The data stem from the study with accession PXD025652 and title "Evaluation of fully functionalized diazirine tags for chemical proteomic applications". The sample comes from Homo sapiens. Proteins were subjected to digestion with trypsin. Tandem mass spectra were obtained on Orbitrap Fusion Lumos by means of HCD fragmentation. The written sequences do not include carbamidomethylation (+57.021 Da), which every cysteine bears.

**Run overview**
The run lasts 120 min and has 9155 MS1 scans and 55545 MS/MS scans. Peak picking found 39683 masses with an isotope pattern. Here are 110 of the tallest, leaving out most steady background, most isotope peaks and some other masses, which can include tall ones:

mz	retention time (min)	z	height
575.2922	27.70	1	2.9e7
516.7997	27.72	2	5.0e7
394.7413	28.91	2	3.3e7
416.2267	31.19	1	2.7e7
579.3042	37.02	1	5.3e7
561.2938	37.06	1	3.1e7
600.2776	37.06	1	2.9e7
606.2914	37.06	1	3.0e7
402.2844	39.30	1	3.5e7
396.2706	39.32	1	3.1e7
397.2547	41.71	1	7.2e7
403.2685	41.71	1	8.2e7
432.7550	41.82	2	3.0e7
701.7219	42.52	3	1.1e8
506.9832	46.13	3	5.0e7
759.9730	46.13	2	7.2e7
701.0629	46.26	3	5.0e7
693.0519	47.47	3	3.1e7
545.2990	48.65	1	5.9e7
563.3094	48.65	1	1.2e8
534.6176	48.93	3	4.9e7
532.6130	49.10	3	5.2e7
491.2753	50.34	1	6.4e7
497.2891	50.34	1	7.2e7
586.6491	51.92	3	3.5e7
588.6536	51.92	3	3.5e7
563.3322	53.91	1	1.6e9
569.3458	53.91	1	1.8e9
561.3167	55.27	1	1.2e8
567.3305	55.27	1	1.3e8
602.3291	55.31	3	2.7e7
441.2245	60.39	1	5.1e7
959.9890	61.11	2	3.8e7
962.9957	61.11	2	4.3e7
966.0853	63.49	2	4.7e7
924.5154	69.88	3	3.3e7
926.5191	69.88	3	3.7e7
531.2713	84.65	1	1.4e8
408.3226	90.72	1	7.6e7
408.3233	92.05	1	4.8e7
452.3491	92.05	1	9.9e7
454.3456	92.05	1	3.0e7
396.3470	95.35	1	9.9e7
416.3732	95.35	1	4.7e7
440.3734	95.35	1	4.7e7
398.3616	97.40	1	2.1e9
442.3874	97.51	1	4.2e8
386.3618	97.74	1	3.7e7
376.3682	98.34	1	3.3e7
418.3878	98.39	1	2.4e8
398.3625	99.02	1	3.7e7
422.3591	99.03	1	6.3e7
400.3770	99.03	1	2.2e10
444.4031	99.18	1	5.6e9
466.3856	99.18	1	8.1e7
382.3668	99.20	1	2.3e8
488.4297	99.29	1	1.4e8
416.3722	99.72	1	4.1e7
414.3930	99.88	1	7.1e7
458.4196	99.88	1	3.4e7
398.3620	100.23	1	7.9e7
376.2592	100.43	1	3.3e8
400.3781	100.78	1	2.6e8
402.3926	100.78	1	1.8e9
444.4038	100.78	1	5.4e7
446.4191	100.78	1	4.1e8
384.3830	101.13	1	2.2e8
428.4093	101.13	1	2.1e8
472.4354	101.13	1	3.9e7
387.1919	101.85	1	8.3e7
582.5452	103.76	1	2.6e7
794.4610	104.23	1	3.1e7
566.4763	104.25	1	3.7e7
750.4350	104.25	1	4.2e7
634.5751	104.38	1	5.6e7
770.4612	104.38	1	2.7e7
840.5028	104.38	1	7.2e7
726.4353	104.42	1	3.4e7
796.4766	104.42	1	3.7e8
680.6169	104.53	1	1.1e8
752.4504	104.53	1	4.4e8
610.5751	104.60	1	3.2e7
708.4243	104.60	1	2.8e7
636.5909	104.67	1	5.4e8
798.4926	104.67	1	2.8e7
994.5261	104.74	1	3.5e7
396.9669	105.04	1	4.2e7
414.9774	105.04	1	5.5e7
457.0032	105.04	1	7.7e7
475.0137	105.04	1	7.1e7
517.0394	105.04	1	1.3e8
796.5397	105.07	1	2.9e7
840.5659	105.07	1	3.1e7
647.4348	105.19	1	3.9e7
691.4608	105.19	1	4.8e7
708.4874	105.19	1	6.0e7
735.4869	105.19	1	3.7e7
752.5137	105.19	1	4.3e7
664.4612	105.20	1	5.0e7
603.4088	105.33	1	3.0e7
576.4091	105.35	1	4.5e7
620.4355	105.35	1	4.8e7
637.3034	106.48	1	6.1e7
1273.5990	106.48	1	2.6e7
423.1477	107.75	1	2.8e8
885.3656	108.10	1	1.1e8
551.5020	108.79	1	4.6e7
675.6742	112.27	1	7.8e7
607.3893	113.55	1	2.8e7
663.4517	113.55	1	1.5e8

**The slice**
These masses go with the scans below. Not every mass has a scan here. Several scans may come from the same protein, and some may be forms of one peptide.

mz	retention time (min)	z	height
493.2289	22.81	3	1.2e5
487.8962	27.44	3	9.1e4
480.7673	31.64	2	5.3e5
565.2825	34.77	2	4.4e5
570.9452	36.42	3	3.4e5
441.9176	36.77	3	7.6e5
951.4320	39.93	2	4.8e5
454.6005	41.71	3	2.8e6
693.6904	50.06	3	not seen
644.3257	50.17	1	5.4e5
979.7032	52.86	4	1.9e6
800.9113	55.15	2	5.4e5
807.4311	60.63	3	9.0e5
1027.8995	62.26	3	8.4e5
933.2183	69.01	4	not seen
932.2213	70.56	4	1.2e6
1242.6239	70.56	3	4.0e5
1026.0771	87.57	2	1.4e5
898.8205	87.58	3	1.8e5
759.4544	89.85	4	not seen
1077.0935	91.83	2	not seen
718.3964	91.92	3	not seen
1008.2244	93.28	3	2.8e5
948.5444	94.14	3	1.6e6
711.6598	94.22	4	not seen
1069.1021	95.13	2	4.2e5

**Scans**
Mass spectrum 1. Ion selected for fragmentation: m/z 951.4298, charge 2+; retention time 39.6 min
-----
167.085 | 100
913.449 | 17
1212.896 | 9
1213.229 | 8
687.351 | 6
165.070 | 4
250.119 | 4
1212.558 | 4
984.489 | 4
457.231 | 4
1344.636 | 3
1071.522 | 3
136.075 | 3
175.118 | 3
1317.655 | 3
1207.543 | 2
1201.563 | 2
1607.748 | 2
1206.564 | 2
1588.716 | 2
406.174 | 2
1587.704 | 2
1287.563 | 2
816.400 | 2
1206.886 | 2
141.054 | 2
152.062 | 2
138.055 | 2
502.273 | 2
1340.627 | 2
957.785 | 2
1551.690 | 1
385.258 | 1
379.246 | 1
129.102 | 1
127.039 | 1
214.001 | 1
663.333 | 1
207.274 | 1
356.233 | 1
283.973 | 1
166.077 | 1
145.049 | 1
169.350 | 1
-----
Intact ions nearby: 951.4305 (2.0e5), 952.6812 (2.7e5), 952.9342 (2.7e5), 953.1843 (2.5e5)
Leading candidate: GEKNEGSESAPEGQAQQR
Est. probability: 99%
Source protein: Y-box-binding protein 1 (YBX1, P67809)
Explained peaks:
- 913.449: y8
- 687.351: y6
- 984.489: y9
- 1344.636: y13
- 1071.522: y10
- 175.118: y1
- 1588.716: y15 iso1
- 1587.704: y15
- 816.400: y7
- 502.273: y4

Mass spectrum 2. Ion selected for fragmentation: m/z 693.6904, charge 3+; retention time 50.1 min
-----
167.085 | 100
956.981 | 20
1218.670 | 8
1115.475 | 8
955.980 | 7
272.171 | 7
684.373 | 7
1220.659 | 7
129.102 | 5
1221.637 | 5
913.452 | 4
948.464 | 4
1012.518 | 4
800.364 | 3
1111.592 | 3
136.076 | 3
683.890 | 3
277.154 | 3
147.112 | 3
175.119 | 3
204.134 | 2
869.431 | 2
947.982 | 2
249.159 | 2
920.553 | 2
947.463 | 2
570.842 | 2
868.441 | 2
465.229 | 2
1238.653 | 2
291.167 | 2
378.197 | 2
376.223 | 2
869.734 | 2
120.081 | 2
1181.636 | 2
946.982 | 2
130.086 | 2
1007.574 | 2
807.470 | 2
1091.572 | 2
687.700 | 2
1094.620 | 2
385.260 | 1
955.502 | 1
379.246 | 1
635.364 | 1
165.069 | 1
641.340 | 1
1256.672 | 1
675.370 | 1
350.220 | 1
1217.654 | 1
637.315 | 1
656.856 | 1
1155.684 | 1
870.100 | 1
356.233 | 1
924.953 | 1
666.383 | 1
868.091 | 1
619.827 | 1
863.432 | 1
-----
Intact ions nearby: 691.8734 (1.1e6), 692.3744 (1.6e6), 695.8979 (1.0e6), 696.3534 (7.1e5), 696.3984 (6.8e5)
Leading candidate: not identified
Some peaks fit a peptide that may have been co-isolated: YLVVLYYNANR (2+, m/z 694.37): y1 175.119, b2 277.154, b3 376.223, y6 800.364, y7 913.452, y8 1012.518, y9 1111.592

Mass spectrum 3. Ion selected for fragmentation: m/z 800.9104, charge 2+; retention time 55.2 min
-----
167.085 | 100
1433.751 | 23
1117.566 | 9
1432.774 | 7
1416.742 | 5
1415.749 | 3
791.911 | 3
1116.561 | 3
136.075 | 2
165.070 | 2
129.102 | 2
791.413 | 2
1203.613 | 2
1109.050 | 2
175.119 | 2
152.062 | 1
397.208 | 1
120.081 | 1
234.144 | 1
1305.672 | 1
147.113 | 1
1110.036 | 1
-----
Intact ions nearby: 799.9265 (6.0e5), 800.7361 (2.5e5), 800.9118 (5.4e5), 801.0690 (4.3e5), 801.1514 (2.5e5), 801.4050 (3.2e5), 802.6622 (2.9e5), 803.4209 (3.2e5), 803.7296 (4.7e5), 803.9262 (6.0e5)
Leading candidate: FAKAIADDQRSYSK selected as M+1
Est. probability: 85%
Competing matches: HRVQFGMYALYSK selected as M+1 10%
Another sequence also explains some of the peaks.
Source protein: Ubiquitin conjugation factor E4 B (UBE4B, O95155)
Explained peaks under the best match:
- 136.075: imm Y
- 129.102: y1-H2O
- 1203.613: b11
- 397.208: y3
- 120.081: imm F
- 234.144: y2
- 147.113: y1

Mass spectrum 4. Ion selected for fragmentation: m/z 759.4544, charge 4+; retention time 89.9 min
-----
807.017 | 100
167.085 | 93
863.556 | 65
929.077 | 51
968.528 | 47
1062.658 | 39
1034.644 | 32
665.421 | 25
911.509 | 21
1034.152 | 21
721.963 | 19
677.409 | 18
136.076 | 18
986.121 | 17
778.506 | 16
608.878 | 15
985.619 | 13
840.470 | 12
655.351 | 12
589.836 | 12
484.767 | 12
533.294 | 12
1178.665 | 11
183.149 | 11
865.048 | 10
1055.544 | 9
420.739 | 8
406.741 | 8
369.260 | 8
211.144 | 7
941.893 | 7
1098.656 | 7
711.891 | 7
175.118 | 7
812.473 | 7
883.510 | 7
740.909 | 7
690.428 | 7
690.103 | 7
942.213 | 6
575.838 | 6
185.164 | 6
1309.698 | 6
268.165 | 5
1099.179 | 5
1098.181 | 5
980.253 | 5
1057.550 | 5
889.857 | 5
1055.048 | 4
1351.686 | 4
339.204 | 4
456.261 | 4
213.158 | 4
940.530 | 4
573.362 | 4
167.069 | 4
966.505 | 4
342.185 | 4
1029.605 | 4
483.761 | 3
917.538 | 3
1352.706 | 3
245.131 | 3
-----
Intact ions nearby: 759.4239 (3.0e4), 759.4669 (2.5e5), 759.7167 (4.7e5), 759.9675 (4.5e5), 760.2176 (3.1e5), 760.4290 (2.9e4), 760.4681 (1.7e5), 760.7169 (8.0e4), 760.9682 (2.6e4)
Leading candidate: VIRPPNYAGPLMLGLLLAVIGGLVYLRR
Est. probability: 99%
Source protein: Dolichyl-diphosphooligosaccharide--protein glycosyltransferase subunit MAGT1 (MAGT1, Q9H0U3)
Explained peaks:
- 807.017: y15^2
- 863.556: y16^2
- 929.077: y17^2
- 968.528: b9
- 1062.658: y20^2
- 665.421: y12^2
- 911.509: b8
- 1034.152: y19^2
- 721.963: y13^2
- 677.409: b6
- 136.076: imm Y
- 986.121: y18^2 iso1
- 778.506: y14^2
- 608.878: y11^2
- 985.619: y18^2
- 840.470: b7
- 655.351: b12^2
- 589.836: b11^2
- 484.767: b9^2
- 533.294: b10^2
- 1178.665: b11
- 183.149: int PL-CO
- 420.739: b7^2
- 369.260: b3
- 211.144: int PL
- 711.891: b13^2
- 175.118: y1
- 812.473: a7
- 883.510: a8
- 185.164: a2
- 1309.698: b12
- 268.165: int GPL
- 1098.181: y21^2
- 339.204: b6^2
- 456.261: b8^2
- 213.158: b2
- 940.530: a9
- 573.362: y10^2
- 342.185: int PLM
- 1029.605: y9-NH3
- 245.131: int LM

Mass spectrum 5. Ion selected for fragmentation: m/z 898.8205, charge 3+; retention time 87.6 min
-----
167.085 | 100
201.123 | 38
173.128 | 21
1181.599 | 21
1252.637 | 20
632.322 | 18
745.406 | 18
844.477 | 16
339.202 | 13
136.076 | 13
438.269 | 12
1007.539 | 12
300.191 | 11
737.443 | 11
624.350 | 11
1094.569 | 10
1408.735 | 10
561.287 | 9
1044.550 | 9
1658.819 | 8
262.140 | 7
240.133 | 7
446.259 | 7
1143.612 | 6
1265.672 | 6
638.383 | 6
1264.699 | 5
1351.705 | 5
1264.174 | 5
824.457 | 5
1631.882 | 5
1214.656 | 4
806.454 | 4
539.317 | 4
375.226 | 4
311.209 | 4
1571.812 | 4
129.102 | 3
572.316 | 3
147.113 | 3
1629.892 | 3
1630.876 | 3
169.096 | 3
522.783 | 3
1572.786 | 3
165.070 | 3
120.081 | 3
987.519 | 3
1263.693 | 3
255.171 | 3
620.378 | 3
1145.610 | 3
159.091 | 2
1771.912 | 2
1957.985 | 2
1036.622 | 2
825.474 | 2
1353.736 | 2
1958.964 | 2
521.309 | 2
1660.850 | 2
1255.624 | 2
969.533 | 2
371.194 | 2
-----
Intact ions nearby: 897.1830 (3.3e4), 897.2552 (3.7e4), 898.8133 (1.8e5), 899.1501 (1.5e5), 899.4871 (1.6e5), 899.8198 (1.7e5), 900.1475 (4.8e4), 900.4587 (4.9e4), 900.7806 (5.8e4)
Leading candidate: SLVPAAVVWLSYGVASSYVLADAIDK
Est. probability: 99%
Source protein: Mitochondrial fission process protein 1 (MTFP1, Q9UDX5)
Explained peaks:
- 201.123: b2
- 173.128: a2
- 1181.599: y11
- 1252.637: y12
- 632.322: y6
- 745.406: y7
- 844.477: y8
- 339.202: int VPAA
- 136.076: imm Y
- 438.269: int PAAVV
- 1007.539: y9
- 300.191: b3
- 624.350: int PAAVVW
- 1094.569: y10
- 1408.735: y14
- 561.287: y5
- 1658.819: y16
- 262.140: y2
- 240.133: int PAA
- 446.259: y4
- 638.383: b7
- 1351.705: y13
- 539.317: b6
- 375.226: y3
- 129.102: y1-H2O
- 147.113: y1
- 169.096: int PA
- 620.378: b7-H2O
- 159.091: imm W
- 1771.912: y17
- 1957.985: y18
- 1036.622: b10
- 521.309: b6-H2O
- 371.194: int LADA

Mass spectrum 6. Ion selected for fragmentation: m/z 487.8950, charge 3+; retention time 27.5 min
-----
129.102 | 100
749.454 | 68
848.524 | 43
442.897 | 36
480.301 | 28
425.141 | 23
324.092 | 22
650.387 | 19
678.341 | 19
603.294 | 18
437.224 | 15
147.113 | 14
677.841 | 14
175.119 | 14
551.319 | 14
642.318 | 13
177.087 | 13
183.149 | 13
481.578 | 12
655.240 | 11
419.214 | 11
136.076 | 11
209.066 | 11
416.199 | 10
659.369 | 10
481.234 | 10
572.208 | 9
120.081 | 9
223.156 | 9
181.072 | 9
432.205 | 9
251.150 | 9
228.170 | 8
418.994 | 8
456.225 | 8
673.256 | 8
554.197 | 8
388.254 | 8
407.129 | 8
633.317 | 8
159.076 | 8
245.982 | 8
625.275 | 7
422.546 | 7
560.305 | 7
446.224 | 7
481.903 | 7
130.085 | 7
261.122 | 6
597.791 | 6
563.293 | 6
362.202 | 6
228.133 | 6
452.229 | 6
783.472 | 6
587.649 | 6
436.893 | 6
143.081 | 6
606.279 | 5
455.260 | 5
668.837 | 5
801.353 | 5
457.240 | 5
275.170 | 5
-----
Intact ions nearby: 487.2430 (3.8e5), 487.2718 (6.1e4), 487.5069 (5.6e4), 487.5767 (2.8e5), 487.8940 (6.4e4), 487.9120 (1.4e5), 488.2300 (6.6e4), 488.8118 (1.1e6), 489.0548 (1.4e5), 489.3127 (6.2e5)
Leading candidate: HLEMNPHFGSHR
Est. probability: 90%
Source protein: ATP-dependent RNA helicase A (DHX9, Q08211)
Explained peaks:
- 603.294: y5
- 175.119: y1
- 419.214: y7^2
- 120.081: imm F
- 223.156: a2
- 251.150: b2
- 456.225: y4
- 625.275: b5
- 481.903: parent-H2O^3
- 606.279: y10^2
Looks chimeric with: KVVVYLQK (2+, m/z 488.81): y1 147.113, b2 228.170, y2 275.170, y3 388.254, y4 551.319, y5 650.387, y6 749.454, y7 848.524

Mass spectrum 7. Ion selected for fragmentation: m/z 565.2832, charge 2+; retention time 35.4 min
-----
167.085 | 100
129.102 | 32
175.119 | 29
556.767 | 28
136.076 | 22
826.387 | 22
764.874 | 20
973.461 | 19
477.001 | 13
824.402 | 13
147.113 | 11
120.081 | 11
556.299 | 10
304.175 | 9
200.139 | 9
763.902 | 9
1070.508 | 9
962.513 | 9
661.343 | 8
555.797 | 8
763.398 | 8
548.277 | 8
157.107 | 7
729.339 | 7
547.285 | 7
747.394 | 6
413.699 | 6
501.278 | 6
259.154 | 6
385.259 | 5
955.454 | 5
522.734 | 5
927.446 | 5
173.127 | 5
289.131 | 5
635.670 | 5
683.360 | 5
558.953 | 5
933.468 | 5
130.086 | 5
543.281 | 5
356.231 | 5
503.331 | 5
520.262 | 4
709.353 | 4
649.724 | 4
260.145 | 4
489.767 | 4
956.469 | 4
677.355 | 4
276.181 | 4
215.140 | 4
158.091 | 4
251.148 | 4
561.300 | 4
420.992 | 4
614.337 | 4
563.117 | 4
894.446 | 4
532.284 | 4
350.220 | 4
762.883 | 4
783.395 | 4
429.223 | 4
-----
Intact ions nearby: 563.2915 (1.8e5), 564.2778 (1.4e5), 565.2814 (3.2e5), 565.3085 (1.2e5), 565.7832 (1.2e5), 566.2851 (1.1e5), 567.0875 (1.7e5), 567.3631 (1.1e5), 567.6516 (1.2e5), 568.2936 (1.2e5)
Leading candidate: RFPPYYMR
Est. probability: 99%
Source protein: Y-box-binding protein 1 (YBX1, P67809)
Explained peaks:
- 175.119: y1
- 556.767: parent-NH3^2
- 136.076: imm Y
- 826.387: y6
- 973.461: y7
- 824.402: b6
- 120.081: imm F
- 304.175: b2
- 661.343: b5
- 157.107: y1-H2O
- 729.339: y5
- 413.699: y6^2
- 955.454: b7
- 289.131: y2-NH3
- 276.181: a2
- 158.091: y1-NH3

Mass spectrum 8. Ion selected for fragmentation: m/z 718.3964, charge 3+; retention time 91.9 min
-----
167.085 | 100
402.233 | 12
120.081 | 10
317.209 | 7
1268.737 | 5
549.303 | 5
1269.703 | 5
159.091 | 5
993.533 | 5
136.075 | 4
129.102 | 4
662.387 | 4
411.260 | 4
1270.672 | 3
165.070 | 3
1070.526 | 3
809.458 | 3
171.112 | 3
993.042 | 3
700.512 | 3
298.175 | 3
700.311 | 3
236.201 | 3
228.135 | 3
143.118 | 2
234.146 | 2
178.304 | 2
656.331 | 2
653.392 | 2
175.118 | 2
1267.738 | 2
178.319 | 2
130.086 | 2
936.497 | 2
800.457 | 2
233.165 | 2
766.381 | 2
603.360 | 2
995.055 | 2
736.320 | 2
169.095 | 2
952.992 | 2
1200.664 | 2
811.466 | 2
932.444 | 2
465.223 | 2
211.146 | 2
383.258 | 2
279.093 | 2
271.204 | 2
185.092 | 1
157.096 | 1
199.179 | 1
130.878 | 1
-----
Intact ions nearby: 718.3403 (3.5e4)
Leading candidate: VAPSILIEFINM(ox)FLFPASK
Est. probability: 90%
Source protein: V-type proton ATPase 116 kDa subunit a 2 (ATP6V0A2, Q9Y487)
Explained peaks:
- 402.233: y4
- 120.081: imm F
- 549.303: y5
- 129.102: y1-H2O
- 662.387: y6
- 1070.526: y9
- 809.458: y7
- 171.112: b2
- 143.118: a2
- 234.146: y2
- 130.086: y1-NH3

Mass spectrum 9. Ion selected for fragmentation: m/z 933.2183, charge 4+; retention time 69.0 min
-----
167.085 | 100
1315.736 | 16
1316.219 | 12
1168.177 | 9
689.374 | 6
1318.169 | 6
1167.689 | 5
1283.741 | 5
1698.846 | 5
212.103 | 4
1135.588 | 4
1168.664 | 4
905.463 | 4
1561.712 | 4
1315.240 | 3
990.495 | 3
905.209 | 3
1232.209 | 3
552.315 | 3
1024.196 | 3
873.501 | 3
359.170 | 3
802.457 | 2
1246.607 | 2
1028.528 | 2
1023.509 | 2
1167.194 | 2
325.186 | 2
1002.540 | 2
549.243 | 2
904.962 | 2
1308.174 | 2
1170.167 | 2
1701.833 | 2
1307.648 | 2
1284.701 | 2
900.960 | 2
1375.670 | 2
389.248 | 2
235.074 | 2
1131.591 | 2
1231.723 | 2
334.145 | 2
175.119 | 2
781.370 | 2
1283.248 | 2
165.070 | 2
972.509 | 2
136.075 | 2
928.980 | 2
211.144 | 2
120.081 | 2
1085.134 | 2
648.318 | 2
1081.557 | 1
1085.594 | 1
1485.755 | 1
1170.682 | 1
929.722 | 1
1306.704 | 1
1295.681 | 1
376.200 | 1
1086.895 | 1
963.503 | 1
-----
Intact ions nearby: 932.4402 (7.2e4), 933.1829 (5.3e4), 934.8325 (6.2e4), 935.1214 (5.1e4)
Leading candidate: IPNFW(kyn)VTTFVNHPQVSALLGEEDEEALHYLTR
Est. probability: 80%
Source protein: Protein SET (SET, Q01105), if the peptide is right
Explained peaks:
- 689.374: y5
- 1135.588: y20^2
- 1561.712: y13
- 990.495: y26^3
- 552.315: y4
- 873.501: y7
- 802.457: y6
- 1246.607: y10
- 1028.528: b18^2
- 1023.509: y27^3
- 325.186: b3
- 1002.540: y8
- 1375.670: y11
- 389.248: y3
- 1131.591: y9
- 175.119: y1
- 781.370: y13^2
- 136.075: imm Y
- 928.980: parent-NH3^4
- 211.144: b2
- 120.081: imm F
- 1086.895: y28^3
- 963.503: b8

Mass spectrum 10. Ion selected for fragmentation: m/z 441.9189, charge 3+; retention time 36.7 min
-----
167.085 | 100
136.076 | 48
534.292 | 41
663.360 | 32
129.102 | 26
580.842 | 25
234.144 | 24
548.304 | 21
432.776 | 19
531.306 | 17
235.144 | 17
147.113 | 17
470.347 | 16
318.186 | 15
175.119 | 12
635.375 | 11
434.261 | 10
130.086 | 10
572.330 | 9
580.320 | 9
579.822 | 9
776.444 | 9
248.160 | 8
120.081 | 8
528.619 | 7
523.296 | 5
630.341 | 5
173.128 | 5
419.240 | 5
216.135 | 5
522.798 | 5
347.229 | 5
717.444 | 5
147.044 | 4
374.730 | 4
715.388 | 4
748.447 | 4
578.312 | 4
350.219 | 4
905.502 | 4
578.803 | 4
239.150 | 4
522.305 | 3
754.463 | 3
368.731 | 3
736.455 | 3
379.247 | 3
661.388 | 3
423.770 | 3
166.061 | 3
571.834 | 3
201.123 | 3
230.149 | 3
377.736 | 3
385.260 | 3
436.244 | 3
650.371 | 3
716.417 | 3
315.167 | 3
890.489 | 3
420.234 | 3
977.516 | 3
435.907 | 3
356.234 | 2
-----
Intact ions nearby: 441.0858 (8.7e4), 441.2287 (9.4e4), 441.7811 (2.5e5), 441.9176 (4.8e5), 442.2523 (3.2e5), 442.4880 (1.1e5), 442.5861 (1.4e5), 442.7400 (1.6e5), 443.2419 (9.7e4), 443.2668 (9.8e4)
Leading candidate: YVRPFLNSISK
Est. probability: 99%
Source protein: 26S proteasome non-ATPase regulatory subunit 11 (PSMD11, O00231)
Explained peaks:
- 136.076: imm Y
- 663.360: b5
- 129.102: y1-H2O
- 580.842: y10^2
- 234.144: y2
- 548.304: y5
- 531.306: y9^2
- 235.144: a2
- 147.113: y1
- 434.261: y4
- 130.086: y1-NH3
- 572.330: y10-NH3^2
- 580.320: b10-H2O^2
- 776.444: b6
- 120.081: imm F
- 523.296: y9-NH3^2 iso1
- 173.128: int SI-CO
- 419.240: b3
- 216.135: y2-H2O
- 522.798: y9-NH3^2
- 347.229: y3
- 748.447: a6
- 905.502: y8
- 522.305: y9-H2O^2
- 661.388: y6
- 571.834: y10-H2O^2
- 201.123: int SI
- 436.244: parent-NH3^3
- 315.167: int LNS
- 890.489: b7
- 977.516: b8

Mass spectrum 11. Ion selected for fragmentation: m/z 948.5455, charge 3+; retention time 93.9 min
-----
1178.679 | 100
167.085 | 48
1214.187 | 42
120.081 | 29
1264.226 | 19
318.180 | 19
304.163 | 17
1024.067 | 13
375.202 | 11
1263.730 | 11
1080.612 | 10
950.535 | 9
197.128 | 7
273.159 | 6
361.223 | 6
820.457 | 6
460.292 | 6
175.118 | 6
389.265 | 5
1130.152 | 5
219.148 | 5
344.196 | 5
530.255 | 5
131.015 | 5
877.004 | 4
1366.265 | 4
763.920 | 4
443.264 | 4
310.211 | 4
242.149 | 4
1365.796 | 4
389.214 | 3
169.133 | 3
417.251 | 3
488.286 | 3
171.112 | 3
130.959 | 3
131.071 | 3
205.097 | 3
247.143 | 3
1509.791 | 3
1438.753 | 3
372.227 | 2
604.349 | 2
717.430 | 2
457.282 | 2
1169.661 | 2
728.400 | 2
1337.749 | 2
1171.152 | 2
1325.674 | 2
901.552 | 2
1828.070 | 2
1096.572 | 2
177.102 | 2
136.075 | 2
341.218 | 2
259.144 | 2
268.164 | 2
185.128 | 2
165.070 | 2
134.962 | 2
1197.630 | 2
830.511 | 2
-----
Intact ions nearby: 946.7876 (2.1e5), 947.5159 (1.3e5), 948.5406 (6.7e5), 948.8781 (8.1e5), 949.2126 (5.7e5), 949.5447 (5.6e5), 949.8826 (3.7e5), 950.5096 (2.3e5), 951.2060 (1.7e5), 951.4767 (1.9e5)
Leading candidate: LGFVAPVLFFILALQTGLSGLRPEER
Est. probability: 99%
Source protein: E3 ubiquitin-protein ligase RNF139 (RNF139, Q8WU17)
Explained peaks:
- 1178.679: y21^2
- 1214.187: y22^2
- 120.081: imm F
- 1264.226: y23^2 iso1
- 318.180: b3
- 304.163: y2
- 1024.067: y18^2
- 375.202: int GFVA
- 1263.730: y23^2
- 1080.612: y19^2
- 950.535: y17^2
- 197.128: int PV
- 820.457: y15^2
- 460.292: a5
- 175.118: y1
- 1130.152: y20^2
- 219.148: int FV-CO
- 530.255: y4
- 877.004: y16^2
- 763.920: y14^2
- 310.211: int PVL
- 242.149: int LQ
- 1365.796: y25^2
- 169.133: int PV-CO
- 417.251: b4
- 488.286: b5
- 171.112: b2
- 205.097: int GF
- 247.143: int FV
- 1509.791: y14-NH3
- 1438.753: y13-NH3
- 604.349: int PVLFF
- 717.430: int PVLFFI
- 457.282: int PVLF
- 1169.661: y21-H2O^2
- 728.400: y13^2
- 1325.674: y12-NH3
- 1096.572: y10-NH3
- 177.102: int GF-CO
- 268.164: int VAP
- 185.128: int LA
- 1197.630: y11-NH3

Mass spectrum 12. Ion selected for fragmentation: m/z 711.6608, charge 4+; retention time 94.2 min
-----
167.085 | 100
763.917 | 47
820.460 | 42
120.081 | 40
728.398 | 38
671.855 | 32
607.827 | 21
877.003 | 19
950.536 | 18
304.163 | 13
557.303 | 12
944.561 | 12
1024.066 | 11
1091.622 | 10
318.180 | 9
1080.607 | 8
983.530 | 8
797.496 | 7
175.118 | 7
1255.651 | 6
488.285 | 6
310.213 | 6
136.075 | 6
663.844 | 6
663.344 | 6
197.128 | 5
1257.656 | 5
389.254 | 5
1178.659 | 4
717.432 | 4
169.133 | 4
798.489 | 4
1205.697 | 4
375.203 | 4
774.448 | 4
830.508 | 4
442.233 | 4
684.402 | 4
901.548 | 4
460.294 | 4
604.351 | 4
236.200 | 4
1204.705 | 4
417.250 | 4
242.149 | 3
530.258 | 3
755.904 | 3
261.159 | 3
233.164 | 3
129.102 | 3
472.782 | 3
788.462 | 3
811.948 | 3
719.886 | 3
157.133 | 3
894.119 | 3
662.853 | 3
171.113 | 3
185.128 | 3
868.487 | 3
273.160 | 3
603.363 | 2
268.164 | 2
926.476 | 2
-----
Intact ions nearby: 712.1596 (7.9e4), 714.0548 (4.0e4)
Same neutral mass as scan 11, in a different charge state and at about the same time. The peaks in common include scan 11's y13^2, y14^2, y15^2, y16^2, y17^2, y18^2, y19^2 and y21^2.
Leading candidate: LGFVAPVLFFILALQTGLSGLRPEER
Est. probability: 99%
Source protein: E3 ubiquitin-protein ligase RNF139 (RNF139, Q8WU17)
Explained peaks:
- 763.917: y14^2
- 820.460: y15^2
- 120.081: imm F
- 728.398: y13^2
- 671.855: y12^2
- 607.827: y11^2
- 877.003: y16^2
- 950.536: y17^2
- 304.163: y2
- 557.303: y10^2
- 944.561: b9
- 1024.066: y18^2
- 1091.622: b10
- 318.180: b3
- 1080.607: y19^2
- 797.496: b8
- 175.118: y1
- 488.285: b5
- 310.213: int PVL
- 663.844: y12-NH3^2 iso1
- 663.344: y12-NH3^2
- 197.128: int PV
- 389.254: a4
- 1178.659: y21^2
- 717.432: int PVLFFI
- 169.133: int PV-CO
- 1205.697: y22-NH3^2
- 375.203: int GFVA
- 684.402: b7
- 460.294: a5
- 604.351: int PVLFF
- 1204.705: b11
- 417.250: b4
- 242.149: int LQ
- 530.258: y4
- 261.159: int LF
- 233.164: int LF-CO
- 811.948: y15-NH3^2
- 719.886: y13-NH3^2
- 157.133: int LA-CO
- 662.853: y12-H2O^2
- 171.113: b2
- 185.128: int LA
- 868.487: y16-NH3^2
- 268.164: int VAP
- 926.476: y8-NH3

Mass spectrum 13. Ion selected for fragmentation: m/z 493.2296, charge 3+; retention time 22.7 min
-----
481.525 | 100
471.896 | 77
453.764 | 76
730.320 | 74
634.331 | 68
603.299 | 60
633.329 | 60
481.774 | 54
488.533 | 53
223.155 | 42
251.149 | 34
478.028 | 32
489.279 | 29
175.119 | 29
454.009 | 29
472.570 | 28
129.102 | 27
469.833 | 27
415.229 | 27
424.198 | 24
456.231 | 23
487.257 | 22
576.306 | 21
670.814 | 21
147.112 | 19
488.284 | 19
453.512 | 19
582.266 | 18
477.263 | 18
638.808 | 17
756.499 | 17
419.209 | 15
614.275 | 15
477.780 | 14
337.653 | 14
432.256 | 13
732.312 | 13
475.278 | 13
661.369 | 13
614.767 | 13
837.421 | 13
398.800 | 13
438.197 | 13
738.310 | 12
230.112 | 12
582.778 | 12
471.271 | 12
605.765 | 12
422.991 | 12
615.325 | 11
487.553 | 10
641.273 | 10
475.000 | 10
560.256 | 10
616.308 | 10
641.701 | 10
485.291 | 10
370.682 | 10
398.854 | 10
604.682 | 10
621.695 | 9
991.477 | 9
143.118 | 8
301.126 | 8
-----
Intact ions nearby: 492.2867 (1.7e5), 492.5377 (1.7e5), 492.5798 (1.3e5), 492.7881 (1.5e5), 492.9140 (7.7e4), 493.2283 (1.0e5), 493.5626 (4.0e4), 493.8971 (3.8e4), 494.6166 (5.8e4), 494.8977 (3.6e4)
Against scan 6, this peptide measures about 16.00 Da heavier. Shared peaks include scan 6's b2, y1, y4, y5 and y7^2. Moved by the same mass, divided by the ion's charge: that scan's b5 to 641.273, y10^2 to 614.275.
Leading candidate: HLEM(ox)NPHFGSHR
Est. probability: 99%
Source protein: ATP-dependent RNA helicase A (DHX9, Q08211)
Explained peaks:
- 471.896: parent-CH4SO^3
- 603.299: y5
- 223.155: a2
- 251.149: b2
- 175.119: y1
- 456.231: y4
- 670.814: y11^2
- 582.266: y10-CH4SO^2
- 638.808: y11-CH4SO^2
- 419.209: y7^2
- 614.275: y10^2
- 837.421: y7
- 438.197: b7^2
- 738.310: b6
- 605.765: y10-NH3^2
- 487.553: parent-NH3^3
- 641.273: b5
- 370.682: y6^2

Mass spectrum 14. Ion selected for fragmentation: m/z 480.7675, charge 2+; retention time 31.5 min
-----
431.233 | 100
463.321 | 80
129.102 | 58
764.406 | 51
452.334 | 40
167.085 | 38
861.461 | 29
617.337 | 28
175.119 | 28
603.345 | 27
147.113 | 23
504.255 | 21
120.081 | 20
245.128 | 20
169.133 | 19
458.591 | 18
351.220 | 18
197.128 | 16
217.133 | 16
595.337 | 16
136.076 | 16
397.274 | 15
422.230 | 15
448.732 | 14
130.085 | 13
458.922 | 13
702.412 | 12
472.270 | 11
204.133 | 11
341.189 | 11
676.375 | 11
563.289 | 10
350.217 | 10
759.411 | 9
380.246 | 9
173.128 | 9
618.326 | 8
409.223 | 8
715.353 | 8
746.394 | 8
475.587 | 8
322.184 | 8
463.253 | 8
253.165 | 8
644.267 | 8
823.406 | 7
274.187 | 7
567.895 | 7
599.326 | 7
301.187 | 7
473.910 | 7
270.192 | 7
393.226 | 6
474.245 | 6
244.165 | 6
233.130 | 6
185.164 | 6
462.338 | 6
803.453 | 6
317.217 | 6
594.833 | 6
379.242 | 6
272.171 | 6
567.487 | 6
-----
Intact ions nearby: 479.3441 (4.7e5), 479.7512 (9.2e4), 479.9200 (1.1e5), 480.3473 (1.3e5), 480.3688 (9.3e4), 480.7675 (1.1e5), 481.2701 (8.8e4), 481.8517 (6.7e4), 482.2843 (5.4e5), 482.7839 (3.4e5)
Leading candidate: VPFIYGHK
Est. probability: 99%
Source protein: Very-long-chain enoyl-CoA reductase (TECR, Q9NZ01)
Explained peaks:
- 431.233: y7^2
- 129.102: y1-H2O
- 764.406: y6
- 861.461: y7
- 617.337: y5
- 147.113: y1
- 504.255: y4
- 120.081: imm F
- 169.133: a2
- 197.128: b2
- 136.076: imm Y
- 130.085: y1-NH3
- 341.189: y3
- 715.353: int PFIYGH

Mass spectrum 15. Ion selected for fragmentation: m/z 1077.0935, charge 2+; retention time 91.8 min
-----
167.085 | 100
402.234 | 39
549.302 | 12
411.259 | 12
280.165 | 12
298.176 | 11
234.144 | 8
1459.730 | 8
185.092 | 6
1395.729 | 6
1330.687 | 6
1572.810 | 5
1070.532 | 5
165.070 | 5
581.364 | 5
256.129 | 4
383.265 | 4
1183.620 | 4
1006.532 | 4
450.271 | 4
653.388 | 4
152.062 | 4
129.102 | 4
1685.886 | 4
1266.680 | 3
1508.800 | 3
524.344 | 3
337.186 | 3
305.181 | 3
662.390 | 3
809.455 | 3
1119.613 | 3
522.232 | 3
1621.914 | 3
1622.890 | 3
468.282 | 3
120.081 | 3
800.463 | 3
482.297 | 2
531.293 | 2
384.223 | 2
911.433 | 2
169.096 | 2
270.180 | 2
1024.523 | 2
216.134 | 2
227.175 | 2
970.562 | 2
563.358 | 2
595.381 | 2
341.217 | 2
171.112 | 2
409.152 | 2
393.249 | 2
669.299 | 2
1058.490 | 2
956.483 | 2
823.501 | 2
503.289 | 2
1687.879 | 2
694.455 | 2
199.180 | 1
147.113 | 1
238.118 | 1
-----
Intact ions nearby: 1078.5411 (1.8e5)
The same neutral mass as scan 8, in a different charge state and at about the same time. The peaks in common include scan 8's b2, y2, y4, y5, y6, y7 and y9.
Leading candidate: VAPSILIEFINM(ox)FLFPASK
Est. probability: 99%
Source protein: V-type proton ATPase 116 kDa subunit a 2 (ATP6V0A2, Q9Y487)
Explained peaks:
- 402.234: y4
- 549.302: y5
- 411.259: int PSIL
- 280.165: int PSI-H2O
- 298.176: int PSI
- 234.144: y2
- 1459.730: y12
- 1395.729: y12-CH4SO
- 1330.687: y11
- 1572.810: y13
- 1070.532: y9
- 581.364: b6
- 256.129: int APS
- 1183.620: y10
- 1006.532: y9-CH4SO
- 450.271: b5-H2O
- 653.388: int PSILIE
- 129.102: y1-H2O
- 1685.886: y14
- 1266.680: y11-CH4SO
- 524.344: int PSILI
- 337.186: b4-H2O
- 305.181: y3
- 662.390: y6
- 809.455: y7
- 1119.613: y10-CH4SO
- 468.282: b5
- 120.081: imm F
- 531.293: y5-H2O
- 384.223: y4-H2O
- 216.134: y2-H2O
- 970.562: b9
- 563.358: b6-H2O
- 171.112: b2
- 409.152: int NM(ox)F
- 956.483: y8
- 503.289: int LIEF
- 694.455: b7
- 147.113: y1
- 238.118: int APS-H2O

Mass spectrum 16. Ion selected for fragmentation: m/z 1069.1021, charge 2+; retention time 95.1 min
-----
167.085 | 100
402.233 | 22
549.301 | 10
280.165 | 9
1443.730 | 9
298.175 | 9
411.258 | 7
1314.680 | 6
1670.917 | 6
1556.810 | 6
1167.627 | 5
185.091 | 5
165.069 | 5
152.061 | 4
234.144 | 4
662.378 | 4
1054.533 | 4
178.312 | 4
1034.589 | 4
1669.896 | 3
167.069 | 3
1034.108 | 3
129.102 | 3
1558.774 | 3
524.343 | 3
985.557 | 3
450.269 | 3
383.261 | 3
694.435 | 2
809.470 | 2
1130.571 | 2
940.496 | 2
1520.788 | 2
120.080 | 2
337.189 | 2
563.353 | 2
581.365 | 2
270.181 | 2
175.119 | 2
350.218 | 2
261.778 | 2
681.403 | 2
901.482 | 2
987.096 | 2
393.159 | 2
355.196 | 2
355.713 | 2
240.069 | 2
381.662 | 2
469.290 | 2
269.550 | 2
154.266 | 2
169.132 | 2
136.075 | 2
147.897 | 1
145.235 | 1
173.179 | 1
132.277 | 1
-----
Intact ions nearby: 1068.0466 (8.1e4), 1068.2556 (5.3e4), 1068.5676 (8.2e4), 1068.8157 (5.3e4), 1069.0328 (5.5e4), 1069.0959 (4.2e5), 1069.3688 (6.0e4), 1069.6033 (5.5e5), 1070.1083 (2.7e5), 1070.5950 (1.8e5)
Against scan 8, the neutral mass is about 15.98 Da lighter. Recurring here: that scan's y2, y4, y5 and y6. Moved by the same mass: scan 8's y9 to 1054.533.
Leading candidate: VAPSILIEFINMFLFPASK
Est. probability: 90%
Source protein: V-type proton ATPase 116 kDa subunit a 2 (ATP6V0A2, Q9Y487)
Explained peaks:
- 402.233: y4
- 549.301: y5
- 280.165: int PSI-H2O
- 1443.730: y12
- 298.175: int PSI
- 411.258: int PSIL
- 1314.680: y11
- 1556.810: y13
- 1167.627: y10
- 234.144: y2
- 662.378: y6
- 1054.533: y9
- 1669.896: y14
- 129.102: y1-H2O
- 524.343: int PSILI
- 450.269: b5-H2O
- 940.496: y8
- 120.080: imm F
- 337.189: b4-H2O
- 563.353: b6-H2O
- 581.365: b6
- 393.159: int NMF
- 355.196: b4

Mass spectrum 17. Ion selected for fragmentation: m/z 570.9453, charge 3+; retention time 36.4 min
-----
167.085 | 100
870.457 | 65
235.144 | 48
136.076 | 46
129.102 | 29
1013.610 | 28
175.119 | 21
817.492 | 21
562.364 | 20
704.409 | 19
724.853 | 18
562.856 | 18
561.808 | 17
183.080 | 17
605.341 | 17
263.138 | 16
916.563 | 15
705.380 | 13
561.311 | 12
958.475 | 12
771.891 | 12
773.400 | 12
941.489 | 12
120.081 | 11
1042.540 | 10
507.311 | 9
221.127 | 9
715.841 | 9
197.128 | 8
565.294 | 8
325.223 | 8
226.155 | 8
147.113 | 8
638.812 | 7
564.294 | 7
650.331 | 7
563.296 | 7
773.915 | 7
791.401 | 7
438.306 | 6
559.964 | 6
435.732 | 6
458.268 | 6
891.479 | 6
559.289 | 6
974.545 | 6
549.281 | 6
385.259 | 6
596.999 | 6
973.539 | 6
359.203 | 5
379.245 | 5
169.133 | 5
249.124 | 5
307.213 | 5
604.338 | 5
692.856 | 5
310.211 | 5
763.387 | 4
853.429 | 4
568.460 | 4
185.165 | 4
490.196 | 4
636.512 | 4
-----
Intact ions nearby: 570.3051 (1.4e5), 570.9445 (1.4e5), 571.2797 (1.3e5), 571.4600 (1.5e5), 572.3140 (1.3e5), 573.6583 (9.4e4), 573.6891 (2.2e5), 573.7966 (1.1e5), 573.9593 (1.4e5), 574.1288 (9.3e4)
Leading candidate: YVATSM(ox)TAPSNFLHR
Est. probability: 99%
Source protein: Inactive hydroxysteroid dehydrogenase-like protein 1 (HSDL1, Q3SXM5)
Explained peaks:
- 870.457: y7
- 235.144: a2
- 136.076: imm Y
- 175.119: y1
- 724.853: y13^2
- 263.138: b2
- 773.400: y6
- 941.489: y8
- 120.081: imm F
- 1042.540: y9
- 715.841: y13-H2O^2
- 638.812: y11^2
- 435.732: y7^2
- 559.289: int PSNFL
- 853.429: y7-NH3

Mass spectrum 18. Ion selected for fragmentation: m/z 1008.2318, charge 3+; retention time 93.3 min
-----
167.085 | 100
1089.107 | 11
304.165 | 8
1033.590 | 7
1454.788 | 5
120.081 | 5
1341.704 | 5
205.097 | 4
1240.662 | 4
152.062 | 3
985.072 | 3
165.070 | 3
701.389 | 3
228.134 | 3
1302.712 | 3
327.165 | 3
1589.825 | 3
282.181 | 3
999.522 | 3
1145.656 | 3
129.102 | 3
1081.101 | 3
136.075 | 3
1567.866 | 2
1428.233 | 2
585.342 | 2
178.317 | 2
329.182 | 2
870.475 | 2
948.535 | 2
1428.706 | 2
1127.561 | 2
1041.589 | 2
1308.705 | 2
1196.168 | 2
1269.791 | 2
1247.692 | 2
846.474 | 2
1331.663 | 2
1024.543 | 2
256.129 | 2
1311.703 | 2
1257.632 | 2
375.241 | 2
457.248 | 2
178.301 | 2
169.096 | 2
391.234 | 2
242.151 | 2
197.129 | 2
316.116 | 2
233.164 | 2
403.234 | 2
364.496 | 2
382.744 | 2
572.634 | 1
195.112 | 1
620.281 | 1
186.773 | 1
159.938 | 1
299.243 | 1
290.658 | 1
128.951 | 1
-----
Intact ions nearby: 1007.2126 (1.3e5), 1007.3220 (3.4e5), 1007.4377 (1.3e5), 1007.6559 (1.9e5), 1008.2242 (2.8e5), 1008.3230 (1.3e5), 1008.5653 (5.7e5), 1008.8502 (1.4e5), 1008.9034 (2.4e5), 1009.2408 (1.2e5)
Leading candidate: FGVVQTTLPAILNTLLTLQEAVDKYFK
Est. probability: 99%
Source protein: Nucleoporin NDC1 (NDC1, Q9BTX1)
Explained peaks:
- 1089.107: y19^2
- 304.165: b3
- 1454.788: y12
- 120.081: imm F
- 1341.704: y11
- 205.097: b2
- 1240.662: y10
- 282.181: int LPA
- 999.522: y8
- 1145.656: y20^2
- 129.102: y1-H2O
- 136.075: imm Y
- 1567.866: y13
- 585.342: y4
- 329.182: int VQT
- 870.475: y7
- 948.535: y16^2
- 1127.561: y9
- 1196.168: y21^2
- 846.474: b8
- 375.241: a4
- 457.248: y3
- 403.234: b4

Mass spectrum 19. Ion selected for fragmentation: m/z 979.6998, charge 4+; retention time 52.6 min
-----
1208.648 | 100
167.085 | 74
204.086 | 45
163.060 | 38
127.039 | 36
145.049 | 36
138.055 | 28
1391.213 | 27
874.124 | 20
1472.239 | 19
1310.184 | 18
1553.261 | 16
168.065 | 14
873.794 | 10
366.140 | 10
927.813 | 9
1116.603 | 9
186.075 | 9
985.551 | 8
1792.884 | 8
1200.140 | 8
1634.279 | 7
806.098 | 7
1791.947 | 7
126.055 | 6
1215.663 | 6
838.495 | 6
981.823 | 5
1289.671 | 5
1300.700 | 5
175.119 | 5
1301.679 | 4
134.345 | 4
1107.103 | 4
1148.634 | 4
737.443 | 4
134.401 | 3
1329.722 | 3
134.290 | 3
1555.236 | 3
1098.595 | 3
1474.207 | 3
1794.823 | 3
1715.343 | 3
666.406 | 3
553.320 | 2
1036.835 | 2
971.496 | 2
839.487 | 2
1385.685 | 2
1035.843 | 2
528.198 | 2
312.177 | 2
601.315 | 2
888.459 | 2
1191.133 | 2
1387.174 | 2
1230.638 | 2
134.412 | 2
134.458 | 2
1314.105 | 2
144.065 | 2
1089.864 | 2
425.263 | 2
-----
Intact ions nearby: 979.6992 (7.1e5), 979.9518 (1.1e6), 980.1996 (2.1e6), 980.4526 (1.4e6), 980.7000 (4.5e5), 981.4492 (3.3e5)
Leading candidate: APPRN(HexNAc2Hex8)YSVIVMFTALQLHR
Est. probability: 90%
Source protein: Dolichyl-diphosphooligosaccharide--protein glycosyltransferase subunit MAGT1 (MAGT1, Q9H0U3)
Explained peaks:
- 1208.648: Y1^2
- 204.086: HexNAc oxonium
- 138.055: HexNAc fragment oxonium
- 1391.213: Y3^2
- 874.124: Y2^3 iso1
- 1472.239: Y4^2
- 1310.184: Y2^2
- 1553.261: Y5^2
- 168.065: HexNAc-2H2O oxonium
- 873.794: Y2^3
- 366.140: HexHexNAc oxonium
- 927.813: Y3^3
- 1116.603: y9
- 186.075: HexNAc-H2O oxonium
- 985.551: y8
- 806.098: Y1^3
- 1791.947: y15
- 1215.663: y10
- 838.495: y7
- 981.823: Y4^3
- 175.119: y1
- 1107.103: Y0^2
- 737.443: y6
- 1098.595: y9-H2O
- 666.406: y5
- 553.320: y4
- 1035.843: Y5^3
- 528.198: Hex2HexNAc oxonium
- 312.177: y2
- 144.065: HexNAc fragment oxonium
- 425.263: y3

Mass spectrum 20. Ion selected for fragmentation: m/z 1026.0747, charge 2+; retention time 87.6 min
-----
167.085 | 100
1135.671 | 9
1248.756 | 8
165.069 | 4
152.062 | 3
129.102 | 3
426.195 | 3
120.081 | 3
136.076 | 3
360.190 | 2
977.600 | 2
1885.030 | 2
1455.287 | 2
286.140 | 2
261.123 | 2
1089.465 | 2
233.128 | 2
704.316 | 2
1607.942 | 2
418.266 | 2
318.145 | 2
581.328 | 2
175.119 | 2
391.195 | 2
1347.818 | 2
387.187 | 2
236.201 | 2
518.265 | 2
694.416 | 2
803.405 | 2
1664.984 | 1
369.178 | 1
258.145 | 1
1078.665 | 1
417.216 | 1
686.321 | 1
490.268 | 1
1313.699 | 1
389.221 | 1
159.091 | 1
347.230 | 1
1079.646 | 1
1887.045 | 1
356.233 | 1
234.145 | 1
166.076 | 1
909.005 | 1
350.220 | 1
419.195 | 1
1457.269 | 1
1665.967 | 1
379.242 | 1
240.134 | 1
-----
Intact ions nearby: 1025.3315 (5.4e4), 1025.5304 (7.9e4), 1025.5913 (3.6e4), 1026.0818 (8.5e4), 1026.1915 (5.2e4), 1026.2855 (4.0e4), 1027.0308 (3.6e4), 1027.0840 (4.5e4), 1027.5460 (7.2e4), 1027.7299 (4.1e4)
Leading candidate: (fo)-TGVTGPYVLGTGLILYALSK
Est. probability: 85%
Source protein: ATP synthase peripheral stalk subunit b, mitochondrial (ATP5PB, P24539)
Explained peaks:
- 1135.671: y11
- 1248.756: y12
- 129.102: y1-H2O
- 426.195: b5-H2O
- 136.076: imm Y
- 360.190: int PYV
- 977.600: y9
- 286.140: b3
- 704.316: b7
- 1607.942: y15
- 418.266: y4
- 318.145: int GPY
- 581.328: y5
- 1347.818: y13
- 387.187: b4
- 694.416: y6
- 803.405: b8
- 1664.984: y16
- 369.178: b4-H2O
- 258.145: a3
- 1078.665: y10
- 417.216: int GPYV
- 686.321: b7-H2O
- 347.230: y3
- 1887.045: b19-H2O
- 234.145: y2
- 419.195: int TGPY

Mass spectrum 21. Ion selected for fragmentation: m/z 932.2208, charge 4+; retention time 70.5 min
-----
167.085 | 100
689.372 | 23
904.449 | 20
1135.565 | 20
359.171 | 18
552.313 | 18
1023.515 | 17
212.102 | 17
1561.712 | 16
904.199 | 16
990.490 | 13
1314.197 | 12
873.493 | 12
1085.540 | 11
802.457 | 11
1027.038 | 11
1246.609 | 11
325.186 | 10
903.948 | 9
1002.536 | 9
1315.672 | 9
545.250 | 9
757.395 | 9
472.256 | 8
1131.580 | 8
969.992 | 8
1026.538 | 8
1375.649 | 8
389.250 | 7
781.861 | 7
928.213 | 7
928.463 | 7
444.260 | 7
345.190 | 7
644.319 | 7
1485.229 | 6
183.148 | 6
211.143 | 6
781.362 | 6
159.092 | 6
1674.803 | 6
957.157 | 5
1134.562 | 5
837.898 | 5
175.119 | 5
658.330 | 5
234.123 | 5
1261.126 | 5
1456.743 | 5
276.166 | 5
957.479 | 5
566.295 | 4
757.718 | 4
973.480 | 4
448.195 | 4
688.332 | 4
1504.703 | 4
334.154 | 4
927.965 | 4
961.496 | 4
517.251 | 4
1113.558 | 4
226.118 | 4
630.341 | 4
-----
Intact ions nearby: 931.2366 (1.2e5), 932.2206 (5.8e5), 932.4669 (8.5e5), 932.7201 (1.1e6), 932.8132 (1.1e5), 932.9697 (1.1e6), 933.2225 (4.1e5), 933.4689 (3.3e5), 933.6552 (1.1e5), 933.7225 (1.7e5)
Leading candidate: IPNFWVTTFVNHPQVSALLGEEDEEALHYLTR
Est. probability: 99%
Source protein: Protein SET (SET, Q01105)
Explained peaks:
- 689.372: y5
- 904.449: y31^4 iso2
- 1135.565: y20^2
- 359.171: int PNF
- 552.313: y4
- 1023.515: y27^3
- 212.102: int PN
- 1561.712: y13
- 904.199: y31^4 iso1
- 990.490: y26^3
- 873.493: y7
- 1085.540: y28^3
- 802.457: y6
- 1027.038: b18^2 iso1
- 1246.609: y10
- 325.186: b3
- 903.948: y31^4
- 1002.536: y8
- 545.250: int PNFW
- 757.395: b6
- 472.256: b4
- 1131.580: y9
- 969.992: b17^2
- 1026.538: b18^2
- 1375.649: y11
- 389.250: y3
- 781.861: y13^2 iso1
- 928.213: parent-NH3^4 iso1
- 928.463: parent-NH3^4 iso2
- 444.260: a4
- 345.190: y5^2
- 644.319: int PNFWV
- 1485.229: y26^2
- 183.148: a2
- 211.143: b2
- 781.362: y13^2
- 159.092: imm W
- 1674.803: y14
- 1134.562: y29^3
- 837.898: y14^2
- 175.119: y1
- 658.330: b5
- 1261.126: y22^2
- 1456.743: b12
- 276.166: y2
- 566.295: y9^2
- 973.480: y17^2
- 448.195: int NFW
- 688.332: y11^2
- 1504.703: y12
- 334.154: int FW
- 927.965: parent-NH3^4
- 1113.558: y9-H2O
- 226.118: int PQ
- 630.341: a5

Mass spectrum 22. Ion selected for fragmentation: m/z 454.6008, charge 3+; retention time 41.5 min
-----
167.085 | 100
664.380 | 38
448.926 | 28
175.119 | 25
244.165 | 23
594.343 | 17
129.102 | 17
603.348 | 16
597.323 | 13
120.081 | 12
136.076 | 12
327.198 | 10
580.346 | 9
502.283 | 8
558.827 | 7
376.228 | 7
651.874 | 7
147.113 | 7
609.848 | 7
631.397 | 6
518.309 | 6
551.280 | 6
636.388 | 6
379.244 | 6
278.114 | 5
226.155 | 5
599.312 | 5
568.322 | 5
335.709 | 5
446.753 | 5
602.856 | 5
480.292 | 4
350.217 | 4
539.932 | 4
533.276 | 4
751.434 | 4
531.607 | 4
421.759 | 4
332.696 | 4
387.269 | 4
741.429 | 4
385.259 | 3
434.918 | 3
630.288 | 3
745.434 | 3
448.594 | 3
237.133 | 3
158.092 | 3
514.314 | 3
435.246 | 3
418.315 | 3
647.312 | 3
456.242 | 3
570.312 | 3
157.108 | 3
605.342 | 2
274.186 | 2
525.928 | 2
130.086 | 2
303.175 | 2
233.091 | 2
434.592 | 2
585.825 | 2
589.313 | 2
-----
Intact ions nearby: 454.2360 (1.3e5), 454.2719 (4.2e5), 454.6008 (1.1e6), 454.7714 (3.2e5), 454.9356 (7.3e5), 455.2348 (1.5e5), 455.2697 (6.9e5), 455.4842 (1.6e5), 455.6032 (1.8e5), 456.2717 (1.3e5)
Leading candidate: RTFLRQALEAR selected as M+1
Est. probability: 35%
Competing matches: RPSPRRRPSPR 15%
Another sequence also explains some of the peaks.
Source protein: 26S proteasome non-ATPase regulatory subunit 11 (PSMD11, O00231), if the peptide is right
Explained peaks under the best match:
- 448.926: parent-NH3^3 iso1
- 175.119: y1
- 120.081: imm F
- 518.309: b4
- 448.594: parent-NH3^3
- 158.092: y1-NH3
- 157.108: y1-H2O

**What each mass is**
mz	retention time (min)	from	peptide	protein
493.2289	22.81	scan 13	HLEM(ox)NPHFGSHR	DHX9
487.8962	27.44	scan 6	HLEMNPHFGSHR	DHX9
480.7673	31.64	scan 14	VPFIYGHK	TECR
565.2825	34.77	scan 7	RFPPYYMR	YBX1
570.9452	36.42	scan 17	YVATSM(ox)TAPSNFLHR	HSDL1
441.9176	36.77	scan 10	YVRPFLNSISK	PSMD11
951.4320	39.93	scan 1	GEKNEGSESAPEGQAQQR	YBX1
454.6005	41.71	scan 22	RTFLRQALEAR selected as M+1 (only a guess)	PSMD11, if the peptide is right
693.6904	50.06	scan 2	unknown	-
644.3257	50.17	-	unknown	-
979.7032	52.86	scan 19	APPRN(HexNAc2Hex8)YSVIVMFTALQLHR	MAGT1
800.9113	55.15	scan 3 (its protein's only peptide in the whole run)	FAKAIADDQRSYSK selected as M+1	UBE4B (rests on one peptide)
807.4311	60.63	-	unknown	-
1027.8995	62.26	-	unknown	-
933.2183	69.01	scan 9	IPNFW(kyn)VTTFVNHPQVSALLGEEDEEALHYLTR (uncertain)	SET, if the peptide is right
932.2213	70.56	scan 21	IPNFWVTTFVNHPQVSALLGEEDEEALHYLTR	SET
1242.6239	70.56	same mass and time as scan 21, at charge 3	IPNFWVTTFVNHPQVSALLGEEDEEALHYLTR	SET
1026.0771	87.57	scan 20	(fo)-TGVTGPYVLGTGLILYALSK	ATP5PB
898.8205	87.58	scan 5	SLVPAAVVWLSYGVASSYVLADAIDK	MTFP1
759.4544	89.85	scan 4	VIRPPNYAGPLMLGLLLAVIGGLVYLRR	MAGT1
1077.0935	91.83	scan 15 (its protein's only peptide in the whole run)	VAPSILIEFINM(ox)FLFPASK	ATP6V0A2 (rests on one peptide)
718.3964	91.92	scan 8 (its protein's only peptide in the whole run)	VAPSILIEFINM(ox)FLFPASK	ATP6V0A2 (rests on one peptide)
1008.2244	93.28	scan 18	FGVVQTTLPAILNTLLTLQEAVDKYFK	NDC1
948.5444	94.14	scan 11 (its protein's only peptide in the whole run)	LGFVAPVLFFILALQTGLSGLRPEER	RNF139 (rests on one peptide)
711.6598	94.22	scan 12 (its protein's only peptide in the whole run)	LGFVAPVLFFILALQTGLSGLRPEER	RNF139 (rests on one peptide)
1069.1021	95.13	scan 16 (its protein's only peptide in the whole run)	VAPSILIEFINMFLFPASK	ATP6V0A2 (rests on one peptide)

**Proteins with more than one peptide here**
- Scans 1 and 7: 2 peptides of Y-box-binding protein 1 (YBX1, P67809). These scans cover residues 168-185 and 192-199 of its 324 residues.
- Scans 4 and 19: 2 peptides of Dolichyl-diphosphooligosaccharide--protein glycosyltransferase subunit MAGT1 (MAGT1, Q9H0U3). These scans cover residues 67-85 and 180-207 of its 335 residues.